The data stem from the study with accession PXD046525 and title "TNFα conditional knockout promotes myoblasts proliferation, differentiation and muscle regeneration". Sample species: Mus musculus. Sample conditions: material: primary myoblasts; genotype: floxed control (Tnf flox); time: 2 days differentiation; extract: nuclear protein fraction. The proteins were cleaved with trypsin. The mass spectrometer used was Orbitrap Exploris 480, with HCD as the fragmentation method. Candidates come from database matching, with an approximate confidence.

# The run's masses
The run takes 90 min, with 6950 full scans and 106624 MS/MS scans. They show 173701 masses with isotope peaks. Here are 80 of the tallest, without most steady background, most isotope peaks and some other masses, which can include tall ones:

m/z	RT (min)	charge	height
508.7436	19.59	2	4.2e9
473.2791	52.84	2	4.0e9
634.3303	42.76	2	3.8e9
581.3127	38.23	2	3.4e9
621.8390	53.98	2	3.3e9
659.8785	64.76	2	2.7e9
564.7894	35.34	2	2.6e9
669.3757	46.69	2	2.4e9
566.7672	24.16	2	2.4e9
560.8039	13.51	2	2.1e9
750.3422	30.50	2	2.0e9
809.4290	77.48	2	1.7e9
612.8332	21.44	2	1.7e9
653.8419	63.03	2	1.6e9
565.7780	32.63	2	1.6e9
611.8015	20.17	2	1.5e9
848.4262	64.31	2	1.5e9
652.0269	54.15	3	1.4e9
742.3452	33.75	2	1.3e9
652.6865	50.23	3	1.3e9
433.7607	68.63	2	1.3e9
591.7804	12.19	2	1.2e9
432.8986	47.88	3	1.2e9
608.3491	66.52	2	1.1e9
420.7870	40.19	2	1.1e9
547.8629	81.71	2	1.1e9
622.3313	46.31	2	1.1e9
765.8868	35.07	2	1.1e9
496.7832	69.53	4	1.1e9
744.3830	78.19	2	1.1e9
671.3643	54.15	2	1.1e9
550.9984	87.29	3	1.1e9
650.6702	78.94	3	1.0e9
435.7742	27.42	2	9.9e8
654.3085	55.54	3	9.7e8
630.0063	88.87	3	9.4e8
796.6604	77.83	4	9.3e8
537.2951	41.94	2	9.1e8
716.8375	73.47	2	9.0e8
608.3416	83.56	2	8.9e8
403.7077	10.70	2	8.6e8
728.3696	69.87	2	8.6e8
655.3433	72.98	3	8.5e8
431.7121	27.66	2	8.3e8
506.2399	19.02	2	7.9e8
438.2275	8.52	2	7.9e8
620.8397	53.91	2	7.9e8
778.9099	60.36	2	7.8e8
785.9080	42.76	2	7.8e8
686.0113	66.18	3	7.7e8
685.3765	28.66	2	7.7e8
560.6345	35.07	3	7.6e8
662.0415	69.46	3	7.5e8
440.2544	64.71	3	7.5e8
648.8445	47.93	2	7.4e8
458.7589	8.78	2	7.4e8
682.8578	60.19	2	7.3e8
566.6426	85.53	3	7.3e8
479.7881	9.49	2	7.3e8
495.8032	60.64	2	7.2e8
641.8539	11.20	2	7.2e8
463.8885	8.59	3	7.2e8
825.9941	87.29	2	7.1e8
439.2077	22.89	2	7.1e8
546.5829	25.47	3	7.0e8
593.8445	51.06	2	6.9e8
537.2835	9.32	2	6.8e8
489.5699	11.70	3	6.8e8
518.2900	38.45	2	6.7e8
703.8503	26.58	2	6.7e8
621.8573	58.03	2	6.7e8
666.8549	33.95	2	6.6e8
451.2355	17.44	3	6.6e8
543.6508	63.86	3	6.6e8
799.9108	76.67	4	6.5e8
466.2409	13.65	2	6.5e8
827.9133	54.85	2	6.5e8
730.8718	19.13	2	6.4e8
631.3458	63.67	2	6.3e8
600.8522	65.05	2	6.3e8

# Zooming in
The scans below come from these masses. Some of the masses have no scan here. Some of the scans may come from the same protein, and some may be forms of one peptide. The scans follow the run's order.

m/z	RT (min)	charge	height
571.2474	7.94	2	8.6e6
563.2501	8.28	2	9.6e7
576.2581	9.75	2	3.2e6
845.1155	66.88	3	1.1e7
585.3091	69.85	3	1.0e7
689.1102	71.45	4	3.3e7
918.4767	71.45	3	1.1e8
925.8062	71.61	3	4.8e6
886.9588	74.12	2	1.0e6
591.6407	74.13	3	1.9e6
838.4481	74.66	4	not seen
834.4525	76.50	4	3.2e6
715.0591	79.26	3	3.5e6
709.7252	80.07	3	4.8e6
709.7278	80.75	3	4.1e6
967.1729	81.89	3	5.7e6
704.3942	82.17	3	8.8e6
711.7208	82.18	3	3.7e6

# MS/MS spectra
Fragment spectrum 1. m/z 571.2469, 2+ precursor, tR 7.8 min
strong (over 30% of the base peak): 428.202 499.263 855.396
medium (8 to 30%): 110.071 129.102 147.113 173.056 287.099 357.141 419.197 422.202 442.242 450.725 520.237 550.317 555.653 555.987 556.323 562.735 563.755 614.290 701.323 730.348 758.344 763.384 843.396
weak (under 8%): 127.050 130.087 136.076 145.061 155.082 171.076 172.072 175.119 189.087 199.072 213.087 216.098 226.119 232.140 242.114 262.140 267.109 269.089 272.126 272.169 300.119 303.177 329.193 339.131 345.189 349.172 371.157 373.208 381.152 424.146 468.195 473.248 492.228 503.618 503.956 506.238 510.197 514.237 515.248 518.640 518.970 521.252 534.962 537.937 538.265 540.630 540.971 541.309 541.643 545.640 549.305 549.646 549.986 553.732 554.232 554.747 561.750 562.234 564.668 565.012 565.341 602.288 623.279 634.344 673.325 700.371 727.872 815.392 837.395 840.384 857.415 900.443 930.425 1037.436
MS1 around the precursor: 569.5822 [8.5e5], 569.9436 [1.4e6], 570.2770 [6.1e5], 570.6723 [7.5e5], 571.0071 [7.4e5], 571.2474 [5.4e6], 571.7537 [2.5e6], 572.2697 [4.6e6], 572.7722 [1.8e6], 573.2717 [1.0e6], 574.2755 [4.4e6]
Peak assignments: {"y1": 175.119, "y2": 232.140, "y3": 345.189, "y4": 442.242, "y5": 499.263, "y6": 614.290, "y7": 701.323, "y8": 758.344, "y9": 855.396, "y9²⁺": 428.202, "b2": 173.056, "b3": 287.099, "y9-H2O²⁺": 419.197, "b3-H2O": 269.089, "b5-NH3": 424.146, "b6-H2O": 510.197, "a2": 145.061, "prec-NH3²⁺": 562.735, "internal PG": 155.082, "internal P(ox)G": 171.076, "internal GN": 172.072, "internal PGS": 242.114, "internal PGSD": 357.141}
Possible sequences:
#1 DGNPGSDGPP(ox)GR - 70%
#2 DGNPGSDGP(ox)PGR - 5%
#3 none of these - 25%

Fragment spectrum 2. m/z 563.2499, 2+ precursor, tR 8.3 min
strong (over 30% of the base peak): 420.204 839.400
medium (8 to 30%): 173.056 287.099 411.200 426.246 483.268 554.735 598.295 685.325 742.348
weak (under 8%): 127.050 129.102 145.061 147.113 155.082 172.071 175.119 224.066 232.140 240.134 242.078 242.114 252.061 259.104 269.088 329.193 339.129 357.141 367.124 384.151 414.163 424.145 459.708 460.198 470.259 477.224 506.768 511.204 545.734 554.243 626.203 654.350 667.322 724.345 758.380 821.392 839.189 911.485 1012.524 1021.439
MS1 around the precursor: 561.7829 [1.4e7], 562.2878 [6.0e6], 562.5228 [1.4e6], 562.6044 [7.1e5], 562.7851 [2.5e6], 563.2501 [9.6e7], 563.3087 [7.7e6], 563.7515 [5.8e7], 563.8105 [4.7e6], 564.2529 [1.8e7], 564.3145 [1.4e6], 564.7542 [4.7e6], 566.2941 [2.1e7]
Peak assignments: {"y1": 175.119, "y2": 232.140, "y3": 329.193, "y4": 426.246, "y5": 483.268, "y6": 598.295, "y7": 685.325, "y8": 742.348, "y9": 839.400, "y9²⁺": 420.204, "y10²⁺": 477.224, "b2": 173.056, "b3": 287.099, "b4": 384.151, "y7-H2O": 667.322, "y9-H2O": 821.392, "y9-H2O²⁺": 411.200, "b3-H2O": 269.088, "b4-NH3": 367.124, "b5-NH3": 424.145, "b7-NH3": 626.203, "a2": 145.061, "a3": 259.104, "prec-H2O²⁺": 554.243, "prec-NH3²⁺": 554.735, "internal PG": 155.082, "internal GN": 172.071, "internal PGS": 242.114, "internal PGSD": 357.141, "internal PGSDG": 414.163}
Possible sequences:
#1 DGNPGSDGPPGR - 99%

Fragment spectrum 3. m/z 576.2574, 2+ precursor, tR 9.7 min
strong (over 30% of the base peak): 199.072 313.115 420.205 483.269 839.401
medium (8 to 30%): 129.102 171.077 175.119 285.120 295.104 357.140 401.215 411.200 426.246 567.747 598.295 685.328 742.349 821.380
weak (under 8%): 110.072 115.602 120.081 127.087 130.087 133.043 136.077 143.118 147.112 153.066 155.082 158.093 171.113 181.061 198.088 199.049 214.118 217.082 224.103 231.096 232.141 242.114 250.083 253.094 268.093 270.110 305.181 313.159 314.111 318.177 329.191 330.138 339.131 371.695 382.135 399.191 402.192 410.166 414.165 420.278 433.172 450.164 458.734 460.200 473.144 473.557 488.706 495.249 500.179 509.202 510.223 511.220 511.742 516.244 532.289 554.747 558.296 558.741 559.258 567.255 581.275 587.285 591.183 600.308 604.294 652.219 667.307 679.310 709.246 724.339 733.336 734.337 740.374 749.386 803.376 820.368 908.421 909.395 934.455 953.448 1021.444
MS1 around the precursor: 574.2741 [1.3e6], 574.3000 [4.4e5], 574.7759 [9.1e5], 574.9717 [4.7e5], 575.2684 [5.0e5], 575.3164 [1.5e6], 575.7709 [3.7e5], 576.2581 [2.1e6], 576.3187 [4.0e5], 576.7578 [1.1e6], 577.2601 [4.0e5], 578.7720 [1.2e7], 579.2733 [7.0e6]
Relative to scan 2, the neutral mass is about 26.01 Da heavier. Recurring here: that scan's y3, y4, y5, y6, y7, y8, y9 and y9²⁺. Moved by the same mass: scan 2's b2 to 199.072, b3 to 313.115, b4 to 410.166.
Peak assignments: {"y1": 175.119, "y2": 232.141, "y3": 329.191, "y4": 426.246, "y5": 483.269, "y6": 598.295, "y7": 685.328, "y8": 742.349, "y9": 839.401, "y9²⁺": 420.205, "y10": 953.448, "b2": 199.072, "b3": 313.115, "b4": 410.166, "y1-NH3": 158.093, "y8-H2O": 724.339, "y9-H2O²⁺": 411.200, "b2-H2O": 181.061, "b3-H2O": 295.104, "b5-NH3": 450.164, "b7-NH3": 652.219, "b8-NH3": 709.246, "a2": 171.077, "a3": 285.120, "prec-H2O²⁺": 567.255, "prec-NH3²⁺": 567.747, "internal PG-CO": 127.087, "internal PG": 155.082, "internal PGS-H2O": 224.103, "internal PGS": 242.114, "internal DGP": 270.110, "internal PGSD": 357.140, "internal PGSDG": 414.165}
Possible sequences:
#1 (+26)-DGNPGSDGPPGR - 80%
#2 none of these - 20%

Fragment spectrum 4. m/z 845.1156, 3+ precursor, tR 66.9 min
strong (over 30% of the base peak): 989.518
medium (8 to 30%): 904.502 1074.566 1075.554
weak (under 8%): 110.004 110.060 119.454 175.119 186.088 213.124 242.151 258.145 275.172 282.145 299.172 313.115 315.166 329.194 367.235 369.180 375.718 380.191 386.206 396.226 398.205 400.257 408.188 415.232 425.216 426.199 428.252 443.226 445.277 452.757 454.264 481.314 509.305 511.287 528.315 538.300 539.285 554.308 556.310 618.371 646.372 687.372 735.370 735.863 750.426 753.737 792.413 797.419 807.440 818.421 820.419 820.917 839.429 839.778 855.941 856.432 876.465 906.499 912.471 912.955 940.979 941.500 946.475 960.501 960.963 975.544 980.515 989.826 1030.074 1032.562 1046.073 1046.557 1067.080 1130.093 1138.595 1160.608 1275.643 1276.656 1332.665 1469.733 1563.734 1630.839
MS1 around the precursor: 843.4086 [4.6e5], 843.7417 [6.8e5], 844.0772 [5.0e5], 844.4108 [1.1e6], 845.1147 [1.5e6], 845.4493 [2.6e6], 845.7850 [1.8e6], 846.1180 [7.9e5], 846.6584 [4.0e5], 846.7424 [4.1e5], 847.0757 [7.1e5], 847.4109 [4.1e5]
Peak assignments: {"y1": 175.119, "y3": 329.194, "y6": 554.308, "y8": 750.426, "y8²⁺": 375.718, "y9": 807.440, "y10": 904.502, "y10²⁺": 452.757, "y11": 975.544, "y12": 1032.562, "y13": 1160.608, "y14": 1275.643, "y15": 1332.665, "y16": 1469.733, "y16²⁺": 735.370, "y18²⁺": 820.419, "y19²⁺": 855.941, "y20²⁺": 912.471, "y22²⁺": 989.518, "y23²⁺": 1046.073, "y24²⁺": 1074.566, "y25²⁺": 1138.595, "b3": 258.145, "b4": 386.206, "b5": 443.226, "b6": 556.310, "b15²⁺": 687.372, "b21²⁺": 940.979, "y22-H2O²⁺": 980.515, "y25-NH3²⁺": 1130.093, "b4-NH3": 369.180, "b5-H2O": 425.216, "b5-NH3": 426.199, "b6-H2O": 538.300, "b6-NH3": 539.285, "a5": 415.232, "a6": 528.315, "prec-NH3³⁺": 839.429, "internal QG": 186.088, "internal LQ": 242.151, "internal GLQ": 299.172, "internal QGLP": 396.226, "y18²⁺ isotope": 820.917, "y14 isotope": 1276.656}
Possible sequences:
#1 SGLQGLPGLAGLHGDQGAPGPVGPAGPR - 99%

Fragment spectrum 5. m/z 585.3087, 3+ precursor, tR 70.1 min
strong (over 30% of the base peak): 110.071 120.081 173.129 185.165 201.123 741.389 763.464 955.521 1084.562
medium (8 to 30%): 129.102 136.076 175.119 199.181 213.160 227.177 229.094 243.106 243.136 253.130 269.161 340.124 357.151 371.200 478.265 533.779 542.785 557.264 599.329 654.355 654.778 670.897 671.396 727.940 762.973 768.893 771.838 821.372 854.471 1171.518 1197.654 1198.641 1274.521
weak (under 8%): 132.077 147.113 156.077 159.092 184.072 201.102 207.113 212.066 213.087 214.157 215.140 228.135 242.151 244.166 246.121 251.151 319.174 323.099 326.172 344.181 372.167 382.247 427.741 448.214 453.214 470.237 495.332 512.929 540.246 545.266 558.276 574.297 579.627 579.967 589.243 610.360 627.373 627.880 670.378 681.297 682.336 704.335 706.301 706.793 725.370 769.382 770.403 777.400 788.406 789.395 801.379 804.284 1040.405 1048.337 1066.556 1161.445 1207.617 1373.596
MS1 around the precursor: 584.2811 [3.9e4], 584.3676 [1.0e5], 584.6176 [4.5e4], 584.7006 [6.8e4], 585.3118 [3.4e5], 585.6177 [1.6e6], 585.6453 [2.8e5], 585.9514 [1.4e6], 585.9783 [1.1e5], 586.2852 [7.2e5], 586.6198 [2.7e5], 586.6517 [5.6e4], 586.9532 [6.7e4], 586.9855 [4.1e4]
Peak assignments: {"y1": 175.119, "y3": 319.174, "y4": 448.214, "y5": 545.266, "y7": 741.389, "y7²⁺": 371.200, "y8": 854.471, "y8²⁺": 427.741, "y9": 955.521, "y9²⁺": 478.265, "y10": 1084.562, "y10²⁺": 542.785, "y11": 1197.654, "y11²⁺": 599.329, "y14²⁺": 777.400, "b2": 201.123, "b5": 557.264, "y10-H2O": 1066.556, "y10-H2O²⁺": 533.779, "y12-H2O²⁺": 654.355, "y14-NH3²⁺": 768.893, "b5-NH3": 540.246, "a2": 173.129, "prec-NH3³⁺": 579.627, "internal LL-CO": 199.181, "internal TL": 215.140, "internal LL": 227.177, "internal LN": 228.135, "internal NN": 229.094, "internal QI": 242.151, "internal IE": 243.136, "internal IET-H2O": 326.172, "internal IET": 344.181, "internal NNQ": 357.151, "internal LNNQ": 470.237}
Possible sequences:
#1 SLNNQIETLLT(-h2o)PEGSR - 85%
#2 none of these - 15%

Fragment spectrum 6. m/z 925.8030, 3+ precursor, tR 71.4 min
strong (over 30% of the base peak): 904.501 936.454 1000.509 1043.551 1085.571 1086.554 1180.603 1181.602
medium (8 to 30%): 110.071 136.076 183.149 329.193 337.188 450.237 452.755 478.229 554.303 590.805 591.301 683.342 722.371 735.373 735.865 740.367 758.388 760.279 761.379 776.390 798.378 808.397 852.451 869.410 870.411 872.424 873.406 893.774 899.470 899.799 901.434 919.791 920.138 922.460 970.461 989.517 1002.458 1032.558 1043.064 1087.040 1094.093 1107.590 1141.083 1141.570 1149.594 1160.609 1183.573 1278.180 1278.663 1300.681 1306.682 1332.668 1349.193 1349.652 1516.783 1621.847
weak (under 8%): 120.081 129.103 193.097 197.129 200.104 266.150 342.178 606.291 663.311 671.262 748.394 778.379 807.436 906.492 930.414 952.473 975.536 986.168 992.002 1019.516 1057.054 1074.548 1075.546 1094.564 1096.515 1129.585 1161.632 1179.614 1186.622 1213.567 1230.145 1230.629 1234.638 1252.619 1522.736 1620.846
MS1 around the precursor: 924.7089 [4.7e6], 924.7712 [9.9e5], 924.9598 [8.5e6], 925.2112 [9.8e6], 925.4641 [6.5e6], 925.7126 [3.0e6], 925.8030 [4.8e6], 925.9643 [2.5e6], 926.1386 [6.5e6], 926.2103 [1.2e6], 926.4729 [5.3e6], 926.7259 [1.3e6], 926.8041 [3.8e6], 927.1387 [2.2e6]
Peak assignments: nothing assigned
Possible sequences: no confident match

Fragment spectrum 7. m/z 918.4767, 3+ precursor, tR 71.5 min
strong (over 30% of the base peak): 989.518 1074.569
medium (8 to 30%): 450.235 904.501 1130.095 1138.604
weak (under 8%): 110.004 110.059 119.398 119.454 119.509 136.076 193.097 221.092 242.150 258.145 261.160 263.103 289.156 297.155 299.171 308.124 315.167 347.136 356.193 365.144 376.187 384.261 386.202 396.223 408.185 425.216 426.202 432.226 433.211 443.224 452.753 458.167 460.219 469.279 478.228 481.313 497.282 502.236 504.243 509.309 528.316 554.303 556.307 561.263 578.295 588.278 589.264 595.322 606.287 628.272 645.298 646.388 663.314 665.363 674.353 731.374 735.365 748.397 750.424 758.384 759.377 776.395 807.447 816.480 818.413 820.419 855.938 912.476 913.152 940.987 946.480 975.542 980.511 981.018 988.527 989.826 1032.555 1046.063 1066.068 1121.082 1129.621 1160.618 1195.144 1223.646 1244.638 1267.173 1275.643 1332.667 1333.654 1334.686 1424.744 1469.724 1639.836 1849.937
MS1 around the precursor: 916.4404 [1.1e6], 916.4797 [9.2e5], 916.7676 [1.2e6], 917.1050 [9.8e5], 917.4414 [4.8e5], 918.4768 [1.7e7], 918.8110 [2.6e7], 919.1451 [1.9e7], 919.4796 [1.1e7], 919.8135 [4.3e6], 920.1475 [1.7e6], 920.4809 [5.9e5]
Compared with scan 4, the neutral mass is about 220.08 Da heavier. The peaks in common include scan 4's y16²⁺, y18²⁺, y19²⁺, y20²⁺, y22²⁺, y23²⁺, y24²⁺ and y25²⁺. Moved by the same mass: scan 4's b3 to 478.228 (b5 here), b4 to 606.287 (b6 here), b5 to 663.314 (b7 here), b6 to 776.395 (b8 here).
Peak assignments: {"y5": 497.282, "y6": 554.303, "y8": 750.424, "y9": 807.447, "y10": 904.501, "y10²⁺": 452.753, "y11": 975.542, "y12": 1032.555, "y13": 1160.618, "y14": 1275.643, "y15": 1332.667, "y16": 1469.724, "y16²⁺": 735.365, "y18": 1639.836, "y18²⁺": 820.419, "y19²⁺": 855.938, "y20²⁺": 912.476, "y21²⁺": 940.987, "y22²⁺": 989.518, "y23²⁺": 1046.063, "y24²⁺": 1074.569, "y25²⁺": 1138.604, "y26²⁺": 1195.144, "y27²⁺": 1223.646, "y28²⁺": 1267.173, "b2": 221.092, "b3": 308.124, "b4": 365.144, "b5": 478.228, "b6": 606.287, "b7": 663.314, "b8": 776.395, "b20": 1849.937, "y22-H2O²⁺": 980.511, "y22-NH3²⁺": 981.018, "y24-NH3²⁺": 1066.068, "y25-NH3²⁺": 1130.095, "b4-H2O": 347.136, "b5-H2O": 460.219, "b6-H2O": 588.278, "b6-NH3": 589.264, "b7-H2O": 645.298, "b8-H2O": 758.384, "b8-NH3": 759.377, "b16-NH3²⁺": 731.374, "a2": 193.097, "a5": 450.235, "a6": 578.295, "a8": 748.397, "internal LQ": 242.150, "internal SGL": 258.145, "internal GLQ": 299.171, "internal GLQG": 356.193, "internal SGLQ": 386.202, "internal QGLP": 396.223, "internal PGLAGL": 509.309, "imm. Y": 136.076}
Possible sequences:
#1 GYSGLQGLPGLAGLHGDQGAPGPVGPAGPR - 99%

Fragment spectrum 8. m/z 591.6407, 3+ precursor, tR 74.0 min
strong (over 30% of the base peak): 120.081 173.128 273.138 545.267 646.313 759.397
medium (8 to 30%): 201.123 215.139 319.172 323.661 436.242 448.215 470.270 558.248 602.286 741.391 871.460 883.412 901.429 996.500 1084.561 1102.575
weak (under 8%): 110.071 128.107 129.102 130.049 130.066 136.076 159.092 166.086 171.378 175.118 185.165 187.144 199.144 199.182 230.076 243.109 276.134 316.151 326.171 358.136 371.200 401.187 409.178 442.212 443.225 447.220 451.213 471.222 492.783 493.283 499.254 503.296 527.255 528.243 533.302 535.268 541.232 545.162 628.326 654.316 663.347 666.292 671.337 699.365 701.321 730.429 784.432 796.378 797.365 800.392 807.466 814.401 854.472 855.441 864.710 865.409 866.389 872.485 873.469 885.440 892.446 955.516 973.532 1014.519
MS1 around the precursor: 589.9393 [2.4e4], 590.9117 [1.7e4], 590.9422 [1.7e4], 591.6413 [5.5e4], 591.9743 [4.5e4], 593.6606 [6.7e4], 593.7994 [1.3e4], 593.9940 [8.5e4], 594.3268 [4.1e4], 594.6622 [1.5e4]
Relative to scan 5, the neutral mass is about 19.00 Da heavier. Recurring here: scan 5's b2, y1, y3, y4 and y5.
Peak assignments: {"y1": 175.118, "y3": 319.172, "y4": 448.215, "y5": 545.267, "y5²⁺": 273.138, "y6": 646.313, "y6²⁺": 323.661, "y7": 759.397, "y8": 872.485, "y9": 973.532, "y10": 1102.575, "b2": 201.123, "b3": 316.151, "b5": 558.248, "b6": 671.337, "b8": 901.429, "b9": 1014.519, "y5-H2O": 527.255, "y5-NH3": 528.243, "y7-H2O": 741.391, "y7-H2O²⁺": 371.200, "y8-H2O": 854.472, "y9-H2O": 955.516, "y10-H2O": 1084.561, "y12-H2O²⁺": 663.347, "b5-NH3": 541.232, "b6-NH3": 654.316, "b8-H2O": 883.412, "b9-H2O": 996.500, "a2": 173.128, "internal TL-CO": 187.144, "internal TL": 215.139, "internal N(deam)N": 230.076, "internal NQ": 243.109, "internal N(deam)NQ": 358.136, "internal LN(deam)NQ": 471.222}
Possible sequences:
#1 SLN(deam)NQIETLLTPEGSR - 90%
#2 SLNN(deam)QIETLLTPEGSR - 5%

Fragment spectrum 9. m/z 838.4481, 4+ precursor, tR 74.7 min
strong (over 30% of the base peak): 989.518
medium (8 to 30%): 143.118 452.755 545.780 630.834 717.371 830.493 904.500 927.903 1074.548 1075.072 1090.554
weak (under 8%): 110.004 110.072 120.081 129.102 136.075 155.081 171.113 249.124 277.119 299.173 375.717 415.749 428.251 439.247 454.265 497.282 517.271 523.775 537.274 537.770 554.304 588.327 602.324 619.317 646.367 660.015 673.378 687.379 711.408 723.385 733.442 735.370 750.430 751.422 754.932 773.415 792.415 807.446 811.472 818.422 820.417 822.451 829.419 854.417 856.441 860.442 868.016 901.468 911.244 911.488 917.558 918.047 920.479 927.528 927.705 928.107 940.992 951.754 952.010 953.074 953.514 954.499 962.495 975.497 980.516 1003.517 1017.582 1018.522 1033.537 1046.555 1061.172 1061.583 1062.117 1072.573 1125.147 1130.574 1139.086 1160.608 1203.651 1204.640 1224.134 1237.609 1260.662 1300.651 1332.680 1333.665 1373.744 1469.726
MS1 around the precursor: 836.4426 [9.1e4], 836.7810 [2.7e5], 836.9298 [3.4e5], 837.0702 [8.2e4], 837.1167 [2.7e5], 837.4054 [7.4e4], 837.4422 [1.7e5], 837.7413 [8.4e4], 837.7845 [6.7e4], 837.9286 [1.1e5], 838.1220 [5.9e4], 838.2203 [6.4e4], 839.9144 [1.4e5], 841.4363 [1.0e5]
Peak assignments: nothing assigned
Possible sequences: no peptide assigned

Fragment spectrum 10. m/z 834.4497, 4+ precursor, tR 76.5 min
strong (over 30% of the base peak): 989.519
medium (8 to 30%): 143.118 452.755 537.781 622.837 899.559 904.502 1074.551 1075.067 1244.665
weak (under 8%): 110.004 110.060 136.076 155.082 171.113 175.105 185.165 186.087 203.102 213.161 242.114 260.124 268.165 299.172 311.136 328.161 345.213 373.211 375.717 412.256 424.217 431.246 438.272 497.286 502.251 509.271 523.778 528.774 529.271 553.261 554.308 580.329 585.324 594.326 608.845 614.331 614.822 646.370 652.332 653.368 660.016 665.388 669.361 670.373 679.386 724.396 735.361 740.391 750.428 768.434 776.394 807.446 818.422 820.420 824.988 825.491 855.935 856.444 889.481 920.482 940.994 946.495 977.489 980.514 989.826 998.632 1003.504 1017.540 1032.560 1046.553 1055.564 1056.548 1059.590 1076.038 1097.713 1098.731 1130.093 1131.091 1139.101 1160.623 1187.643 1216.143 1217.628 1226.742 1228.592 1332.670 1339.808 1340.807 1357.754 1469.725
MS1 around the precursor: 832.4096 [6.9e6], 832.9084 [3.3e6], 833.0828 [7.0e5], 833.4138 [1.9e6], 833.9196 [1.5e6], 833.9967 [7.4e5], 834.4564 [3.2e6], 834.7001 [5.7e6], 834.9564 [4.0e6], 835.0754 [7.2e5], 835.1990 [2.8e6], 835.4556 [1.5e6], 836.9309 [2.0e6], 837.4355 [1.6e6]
Peak assignments: nothing assigned
Possible sequences: unknown

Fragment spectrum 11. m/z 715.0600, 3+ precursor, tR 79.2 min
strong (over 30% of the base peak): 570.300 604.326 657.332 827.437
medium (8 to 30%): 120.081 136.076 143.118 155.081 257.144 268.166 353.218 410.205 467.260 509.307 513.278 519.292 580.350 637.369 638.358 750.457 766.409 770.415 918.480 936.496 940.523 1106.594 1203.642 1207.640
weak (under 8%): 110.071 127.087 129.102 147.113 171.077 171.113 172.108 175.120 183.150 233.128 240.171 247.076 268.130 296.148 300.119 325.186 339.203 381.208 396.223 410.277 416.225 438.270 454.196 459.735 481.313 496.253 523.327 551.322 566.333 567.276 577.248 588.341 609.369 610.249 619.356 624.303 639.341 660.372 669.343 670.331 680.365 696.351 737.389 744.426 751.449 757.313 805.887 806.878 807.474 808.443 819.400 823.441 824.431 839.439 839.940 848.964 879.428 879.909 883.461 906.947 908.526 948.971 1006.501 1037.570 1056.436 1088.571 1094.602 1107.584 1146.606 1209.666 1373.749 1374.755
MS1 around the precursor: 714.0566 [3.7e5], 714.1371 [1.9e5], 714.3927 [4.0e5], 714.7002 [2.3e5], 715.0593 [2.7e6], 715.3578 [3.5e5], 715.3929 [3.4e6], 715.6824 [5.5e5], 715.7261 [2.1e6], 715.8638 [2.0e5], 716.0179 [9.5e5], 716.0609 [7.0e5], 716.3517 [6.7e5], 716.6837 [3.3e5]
Peak assignments: {"y1": 175.120, "y4": 416.225, "y5": 513.278, "y5²⁺": 257.144, "y6": 570.300, "y7": 657.332, "y8": 770.415, "y9": 827.437, "y10": 940.523, "y11": 1037.570, "y11²⁺": 519.292, "y12": 1094.602, "y13": 1207.640, "y13²⁺": 604.326, "b2": 171.113, "b3": 268.166, "b4": 325.186, "b5": 438.270, "b6": 509.307, "b7": 566.333, "b8": 637.369, "b9": 750.457, "b10": 807.474, "b13": 1106.594, "b14": 1203.642, "b16": 1373.749, "y5-NH3": 496.253, "b8-H2O": 619.356, "b13-H2O": 1088.571, "a2": 143.118, "a3": 240.171, "a5": 410.277, "a6": 481.313, "a8": 609.369, "internal PG-CO": 127.087, "internal PG": 155.081, "internal P(ox)G": 171.077, "internal P(ox)GP": 268.130, "internal GEP(ox)": 300.119, "internal PGIA": 339.203, "internal PGIAG": 396.223, "internal PGIAGA": 467.260, "internal P(ox)GPLGI": 551.322, "b16 isotope": 1374.755}
Possible sequences:
#1 GLPGIAGALGEP(ox)GPLGISGPP(ox)GAR - 75%
#2 none of these - 25%

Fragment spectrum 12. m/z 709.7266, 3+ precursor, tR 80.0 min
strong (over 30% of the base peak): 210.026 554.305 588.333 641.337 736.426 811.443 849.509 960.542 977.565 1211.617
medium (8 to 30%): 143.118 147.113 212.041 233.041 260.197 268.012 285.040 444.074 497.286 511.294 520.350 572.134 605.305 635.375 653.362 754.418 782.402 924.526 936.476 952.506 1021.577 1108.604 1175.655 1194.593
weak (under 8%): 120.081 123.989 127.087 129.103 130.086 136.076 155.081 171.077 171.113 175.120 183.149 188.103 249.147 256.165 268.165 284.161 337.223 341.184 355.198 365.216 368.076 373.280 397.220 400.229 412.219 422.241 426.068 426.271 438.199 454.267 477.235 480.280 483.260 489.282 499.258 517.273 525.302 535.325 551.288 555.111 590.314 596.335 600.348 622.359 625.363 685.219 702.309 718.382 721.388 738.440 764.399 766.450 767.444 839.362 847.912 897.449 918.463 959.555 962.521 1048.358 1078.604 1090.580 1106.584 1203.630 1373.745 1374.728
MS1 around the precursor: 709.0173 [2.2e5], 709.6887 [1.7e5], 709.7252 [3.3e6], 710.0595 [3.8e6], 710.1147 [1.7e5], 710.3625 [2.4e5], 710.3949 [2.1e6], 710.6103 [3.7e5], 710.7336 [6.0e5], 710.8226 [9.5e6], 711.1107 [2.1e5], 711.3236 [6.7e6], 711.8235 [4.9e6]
Peak assignments: {"y1": 175.120, "y4": 400.229, "y5": 497.286, "y5²⁺": 249.147, "y6": 554.305, "y7": 641.337, "y8": 754.418, "y9": 811.443, "y10": 924.526, "y11": 1021.577, "y11²⁺": 511.294, "y12": 1078.604, "y13": 1175.655, "y13²⁺": 588.333, "b2": 171.113, "b3": 284.161, "b4": 341.184, "b5": 454.267, "b6": 525.302, "b8": 653.362, "b9": 766.450, "b11": 952.506, "b13": 1106.584, "b14": 1203.630, "b16": 1373.745, "y9-H2O²⁺": 397.220, "a2": 143.118, "a3": 256.165, "a5": 426.271, "internal GPL": 268.165, "internal P(ox)GIA": 355.198, "internal P(ox)GIAG": 412.219, "internal PGPLG": 422.241, "internal P(ox)GIAGA": 483.260, "internal PGPLGI": 535.325}
Possible sequences:
#1 GLP(ox)GIAGALGEPGPLGISGPPGAR - 75%
#2 none of these - 25%

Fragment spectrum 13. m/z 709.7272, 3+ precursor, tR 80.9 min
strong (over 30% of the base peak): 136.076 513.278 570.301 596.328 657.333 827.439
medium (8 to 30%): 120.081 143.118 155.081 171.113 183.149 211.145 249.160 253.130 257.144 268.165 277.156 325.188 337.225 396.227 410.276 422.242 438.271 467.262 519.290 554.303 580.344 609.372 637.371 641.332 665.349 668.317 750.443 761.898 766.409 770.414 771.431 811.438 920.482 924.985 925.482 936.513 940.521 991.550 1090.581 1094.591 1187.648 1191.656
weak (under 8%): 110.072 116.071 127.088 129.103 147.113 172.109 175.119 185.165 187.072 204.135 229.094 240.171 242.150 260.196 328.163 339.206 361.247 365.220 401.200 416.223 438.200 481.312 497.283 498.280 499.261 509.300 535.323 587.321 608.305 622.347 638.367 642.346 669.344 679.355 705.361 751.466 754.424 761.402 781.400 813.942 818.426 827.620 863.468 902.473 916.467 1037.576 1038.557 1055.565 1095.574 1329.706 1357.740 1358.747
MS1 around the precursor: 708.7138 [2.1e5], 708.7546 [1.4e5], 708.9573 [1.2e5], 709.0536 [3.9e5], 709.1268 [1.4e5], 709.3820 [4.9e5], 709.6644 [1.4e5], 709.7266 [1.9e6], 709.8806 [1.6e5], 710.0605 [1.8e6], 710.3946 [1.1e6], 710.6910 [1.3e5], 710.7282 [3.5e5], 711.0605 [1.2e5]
Peak assignments: {"y1": 175.119, "y4": 416.223, "y5": 513.278, "y5²⁺": 257.144, "y6": 570.301, "y7": 657.333, "y8": 770.414, "y9": 827.439, "y10": 940.521, "y11": 1037.576, "y11²⁺": 519.290, "y12": 1094.591, "y13": 1191.656, "y13²⁺": 596.328, "b2": 171.113, "b3": 268.165, "b4": 325.188, "b5": 438.271, "b6": 509.300, "b8": 637.371, "b9": 750.443, "b11": 936.513, "b13": 1090.581, "b14": 1187.648, "b16": 1357.740, "y13-H2O²⁺": 587.321, "a2": 143.118, "a3": 240.171, "a5": 410.276, "a6": 481.312, "a8": 609.372, "internal PG-CO": 127.088, "internal PG": 155.081, "internal LP-CO": 183.149, "internal GE": 187.072, "internal LP": 211.145, "internal GIA": 242.150, "internal PGIA": 339.206, "internal PGPL": 365.220, "internal PGIAG": 396.227, "internal PGPLG": 422.242, "internal PGIAGA": 467.262, "internal PGPLGI": 535.323, "b16 isotope": 1358.747}
Possible sequences:
#1 GLPGIAGALGEPGPLGISGPP(ox)GAR - 70%
#2 none of these - 30%

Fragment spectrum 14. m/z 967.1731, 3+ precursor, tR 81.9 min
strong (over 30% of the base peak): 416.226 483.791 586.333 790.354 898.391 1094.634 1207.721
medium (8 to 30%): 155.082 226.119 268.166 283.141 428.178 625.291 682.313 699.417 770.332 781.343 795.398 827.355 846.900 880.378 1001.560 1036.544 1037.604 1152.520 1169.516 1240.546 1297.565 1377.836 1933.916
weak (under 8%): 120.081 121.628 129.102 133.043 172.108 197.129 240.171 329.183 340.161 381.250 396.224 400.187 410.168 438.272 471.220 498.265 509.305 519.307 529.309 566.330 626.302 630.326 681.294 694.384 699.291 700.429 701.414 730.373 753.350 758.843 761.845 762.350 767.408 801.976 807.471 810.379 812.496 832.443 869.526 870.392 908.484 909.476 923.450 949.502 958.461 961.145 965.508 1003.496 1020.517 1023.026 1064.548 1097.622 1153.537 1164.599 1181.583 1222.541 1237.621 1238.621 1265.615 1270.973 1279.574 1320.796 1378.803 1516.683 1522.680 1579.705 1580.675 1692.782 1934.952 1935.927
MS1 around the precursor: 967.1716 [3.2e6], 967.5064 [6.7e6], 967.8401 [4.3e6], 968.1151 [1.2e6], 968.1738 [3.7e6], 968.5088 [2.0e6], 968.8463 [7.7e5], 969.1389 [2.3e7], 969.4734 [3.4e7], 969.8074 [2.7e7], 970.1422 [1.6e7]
Peak assignments: {"y4": 416.226, "y5": 529.309, "y6": 586.333, "y7": 699.417, "y8": 812.496, "y9": 869.526, "y10²⁺": 483.791, "y11": 1037.604, "y11²⁺": 519.307, "y12": 1094.634, "y13": 1207.721, "y14": 1320.796, "y15": 1377.836, "y17²⁺": 801.976, "y22²⁺": 1001.560, "b2": 155.082, "b5": 428.178, "b8": 699.291, "b9": 770.332, "b10": 827.355, "b11": 898.391, "b14": 1169.516, "b15": 1240.546, "b16": 1297.565, "b18": 1522.680, "b19": 1579.705, "b20": 1692.782, "b23": 1933.916, "b5-H2O": 410.168, "b8-H2O": 681.294, "b11-H2O": 880.378, "b15-H2O": 1222.541, "b16-H2O": 1279.574, "a5": 400.187, "a11": 870.392, "internal PQ": 226.119, "internal PGI": 268.166, "internal GPQ": 283.141, "internal GPQG": 340.161, "internal PGIL": 381.250, "internal PQGL": 396.224, "internal PGILG": 438.272, "internal P(ox)GTAGA": 471.220, "internal PQGLLG": 566.330}
Possible sequences:
#1 GPSGEP(ox)GTAGAP(ox)GTAGPQGLLGAPGILGLPGSR - 70%
#2 none of these - 30%

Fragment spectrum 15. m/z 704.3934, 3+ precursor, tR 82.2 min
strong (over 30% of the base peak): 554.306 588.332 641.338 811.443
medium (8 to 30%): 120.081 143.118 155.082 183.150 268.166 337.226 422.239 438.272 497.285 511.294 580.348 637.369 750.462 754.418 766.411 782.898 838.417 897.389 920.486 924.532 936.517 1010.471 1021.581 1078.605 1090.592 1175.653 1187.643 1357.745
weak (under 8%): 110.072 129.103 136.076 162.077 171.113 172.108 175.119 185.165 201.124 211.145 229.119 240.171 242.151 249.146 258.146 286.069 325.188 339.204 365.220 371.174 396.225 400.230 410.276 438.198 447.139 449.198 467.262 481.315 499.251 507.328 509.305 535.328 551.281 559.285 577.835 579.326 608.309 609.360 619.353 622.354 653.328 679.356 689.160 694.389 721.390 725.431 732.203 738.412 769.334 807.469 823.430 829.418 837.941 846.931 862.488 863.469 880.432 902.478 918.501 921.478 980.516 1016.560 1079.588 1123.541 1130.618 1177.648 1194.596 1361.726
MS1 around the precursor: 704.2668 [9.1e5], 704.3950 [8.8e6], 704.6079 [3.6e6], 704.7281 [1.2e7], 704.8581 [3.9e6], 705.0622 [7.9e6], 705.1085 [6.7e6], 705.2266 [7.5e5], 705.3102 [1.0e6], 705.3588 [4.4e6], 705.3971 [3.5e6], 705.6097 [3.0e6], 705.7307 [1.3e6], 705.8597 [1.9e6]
Peak assignments: {"y1": 175.119, "y4": 400.230, "y5": 497.285, "y5²⁺": 249.146, "y6": 554.306, "y7": 641.338, "y8": 754.418, "y9": 811.443, "y10": 924.532, "y11": 1021.581, "y11²⁺": 511.294, "y12": 1078.605, "y13": 1175.653, "y13²⁺": 588.332, "y15": 1361.726, "b2": 171.113, "b3": 268.166, "b4": 325.188, "b5": 438.272, "b6": 509.305, "b8": 637.369, "b10": 807.469, "b11": 936.517, "b13": 1090.592, "b14": 1187.643, "b16": 1357.745, "y13-H2O²⁺": 579.326, "b8-H2O": 619.353, "b11-H2O": 918.501, "a2": 143.118, "a3": 240.171, "a5": 410.276, "a6": 481.315, "internal PG": 155.082, "internal LP-CO": 183.150, "internal IS": 201.124, "internal LP": 211.145, "internal GIA": 242.151, "internal GIS": 258.146, "internal PGIA": 339.204, "internal PGPL": 365.220, "internal PGIAG": 396.225, "internal PGPLG": 422.239, "internal PGIAGA": 467.262, "internal PGPLGI": 535.328}
Possible sequences:
#1 GLPGIAGALGEPGPLGISGPPGAR - 99%

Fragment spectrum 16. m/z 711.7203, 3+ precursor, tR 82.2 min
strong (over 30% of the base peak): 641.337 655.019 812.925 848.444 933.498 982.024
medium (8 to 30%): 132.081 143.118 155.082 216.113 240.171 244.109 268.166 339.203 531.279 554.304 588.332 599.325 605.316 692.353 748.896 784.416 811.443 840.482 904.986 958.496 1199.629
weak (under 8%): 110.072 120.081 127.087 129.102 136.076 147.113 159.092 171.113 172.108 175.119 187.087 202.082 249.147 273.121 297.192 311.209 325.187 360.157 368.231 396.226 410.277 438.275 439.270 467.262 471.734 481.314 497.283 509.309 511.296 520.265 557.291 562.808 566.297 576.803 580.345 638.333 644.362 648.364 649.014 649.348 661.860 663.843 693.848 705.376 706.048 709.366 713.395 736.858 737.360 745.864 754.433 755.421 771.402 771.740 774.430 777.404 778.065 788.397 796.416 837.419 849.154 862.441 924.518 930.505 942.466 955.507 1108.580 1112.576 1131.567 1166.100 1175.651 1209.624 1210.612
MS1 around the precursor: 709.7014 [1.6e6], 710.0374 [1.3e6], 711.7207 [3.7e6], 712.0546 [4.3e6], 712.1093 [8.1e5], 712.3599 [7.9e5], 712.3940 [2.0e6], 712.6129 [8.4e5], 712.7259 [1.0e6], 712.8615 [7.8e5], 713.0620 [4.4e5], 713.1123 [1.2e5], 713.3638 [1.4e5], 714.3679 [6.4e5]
Compared with scan 15, this peptide measures about 21.98 Da heavier. Recurring here: that scan's y5, y5²⁺, y6, y7, y9, y11²⁺, y13 and y13²⁺. Shifted by that mass: scan 15's b11 to 958.496, b13 to 1112.576, b14 to 1209.624.
Peak assignments: {"y1": 175.119, "y5": 497.283, "y5²⁺": 249.147, "y6": 554.304, "y7": 641.337, "y9": 811.443, "y11²⁺": 511.296, "y13": 1175.651, "y13²⁺": 588.332, "y14²⁺": 663.843, "y15²⁺": 692.353, "y16²⁺": 748.896, "y17²⁺": 784.416, "y18²⁺": 812.925, "y19²⁺": 848.444, "y20²⁺": 904.986, "y21²⁺": 933.498, "y22²⁺": 982.024, "y22³⁺": 655.019, "b2": 171.113, "b3": 268.166, "b4": 325.187, "b5": 438.275, "b6": 509.309, "b11": 958.496, "b13": 1112.576, "b14": 1209.624, "a2": 143.118, "a3": 240.171, "a4": 297.192, "a5": 410.277, "a6": 481.314, "a11": 930.505, "prec-NH3³⁺": 706.048, "internal PG-CO": 127.087, "internal PG": 155.082, "internal PGIA": 339.203, "internal PGIAG": 396.226, "internal PGIAGA": 467.262}
Possible sequences:
#1 GLPGIAGALGEPGPLGISGPPGAR with a sodium ion in place of a proton (+21.982 Da); the site is not settled - 90%

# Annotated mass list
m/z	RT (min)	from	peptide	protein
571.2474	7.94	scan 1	DGNPGSDGPP(ox)GR (uncertain)	Col1a2, if the peptide is right
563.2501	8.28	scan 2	DGNPGSDGPPGR	Col1a2
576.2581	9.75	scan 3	(+26)-DGNPGSDGPPGR (uncertain)	Col1a2, if the peptide is right
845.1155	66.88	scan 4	SGLQGLPGLAGLHGDQGAPGPVGPAGPR	Col1a2
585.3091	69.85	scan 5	SLNNQIETLLT(-h2o)PEGSR	Col1a2
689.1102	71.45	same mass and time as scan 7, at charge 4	GYSGLQGLPGLAGLHGDQGAPGPVGPAGPR	Col1a2
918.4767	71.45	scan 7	GYSGLQGLPGLAGLHGDQGAPGPVGPAGPR	Col1a2
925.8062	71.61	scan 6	unassigned	-
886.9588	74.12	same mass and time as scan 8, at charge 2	SLN(deam)NQIETLLTPEGSR (site uncertain)	Col1a2
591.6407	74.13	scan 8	SLN(deam)NQIETLLTPEGSR (site uncertain)	Col1a2
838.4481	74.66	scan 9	unassigned	-
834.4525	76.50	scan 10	unassigned	-
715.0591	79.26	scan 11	GLPGIAGALGEP(ox)GPLGISGPP(ox)GAR (uncertain)	Col1a2, if the peptide is right
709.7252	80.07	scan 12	GLP(ox)GIAGALGEPGPLGISGPPGAR (uncertain)	Col1a2, if the peptide is right
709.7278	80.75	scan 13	GLPGIAGALGEPGPLGISGPP(ox)GAR (uncertain)	Col1a2, if the peptide is right
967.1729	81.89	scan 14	GPSGEP(ox)GTAGAP(ox)GTAGPQGLLGAPGILGLPGSR (uncertain)	Col1a2, if the peptide is right
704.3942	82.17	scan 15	GLPGIAGALGEPGPLGISGPPGAR	Col1a2
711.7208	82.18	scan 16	GLPGIAGALGEPGPLGISGPPGAR + a sodium ion in place of a proton (+21.982 Da) (site open)	Col1a2

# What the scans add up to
- Scans 2, 4, 5, 7, 8, 15 and 16: 5 peptides of Collagen alpha-2(I) chain (Col1a2, Q01149). These scans cover residues 889-912, 933-944, 1030-1059 and 1147-1162 of its 1372 residues. Scans 1, 3, 11, 12, 13 and 14 may belong here too.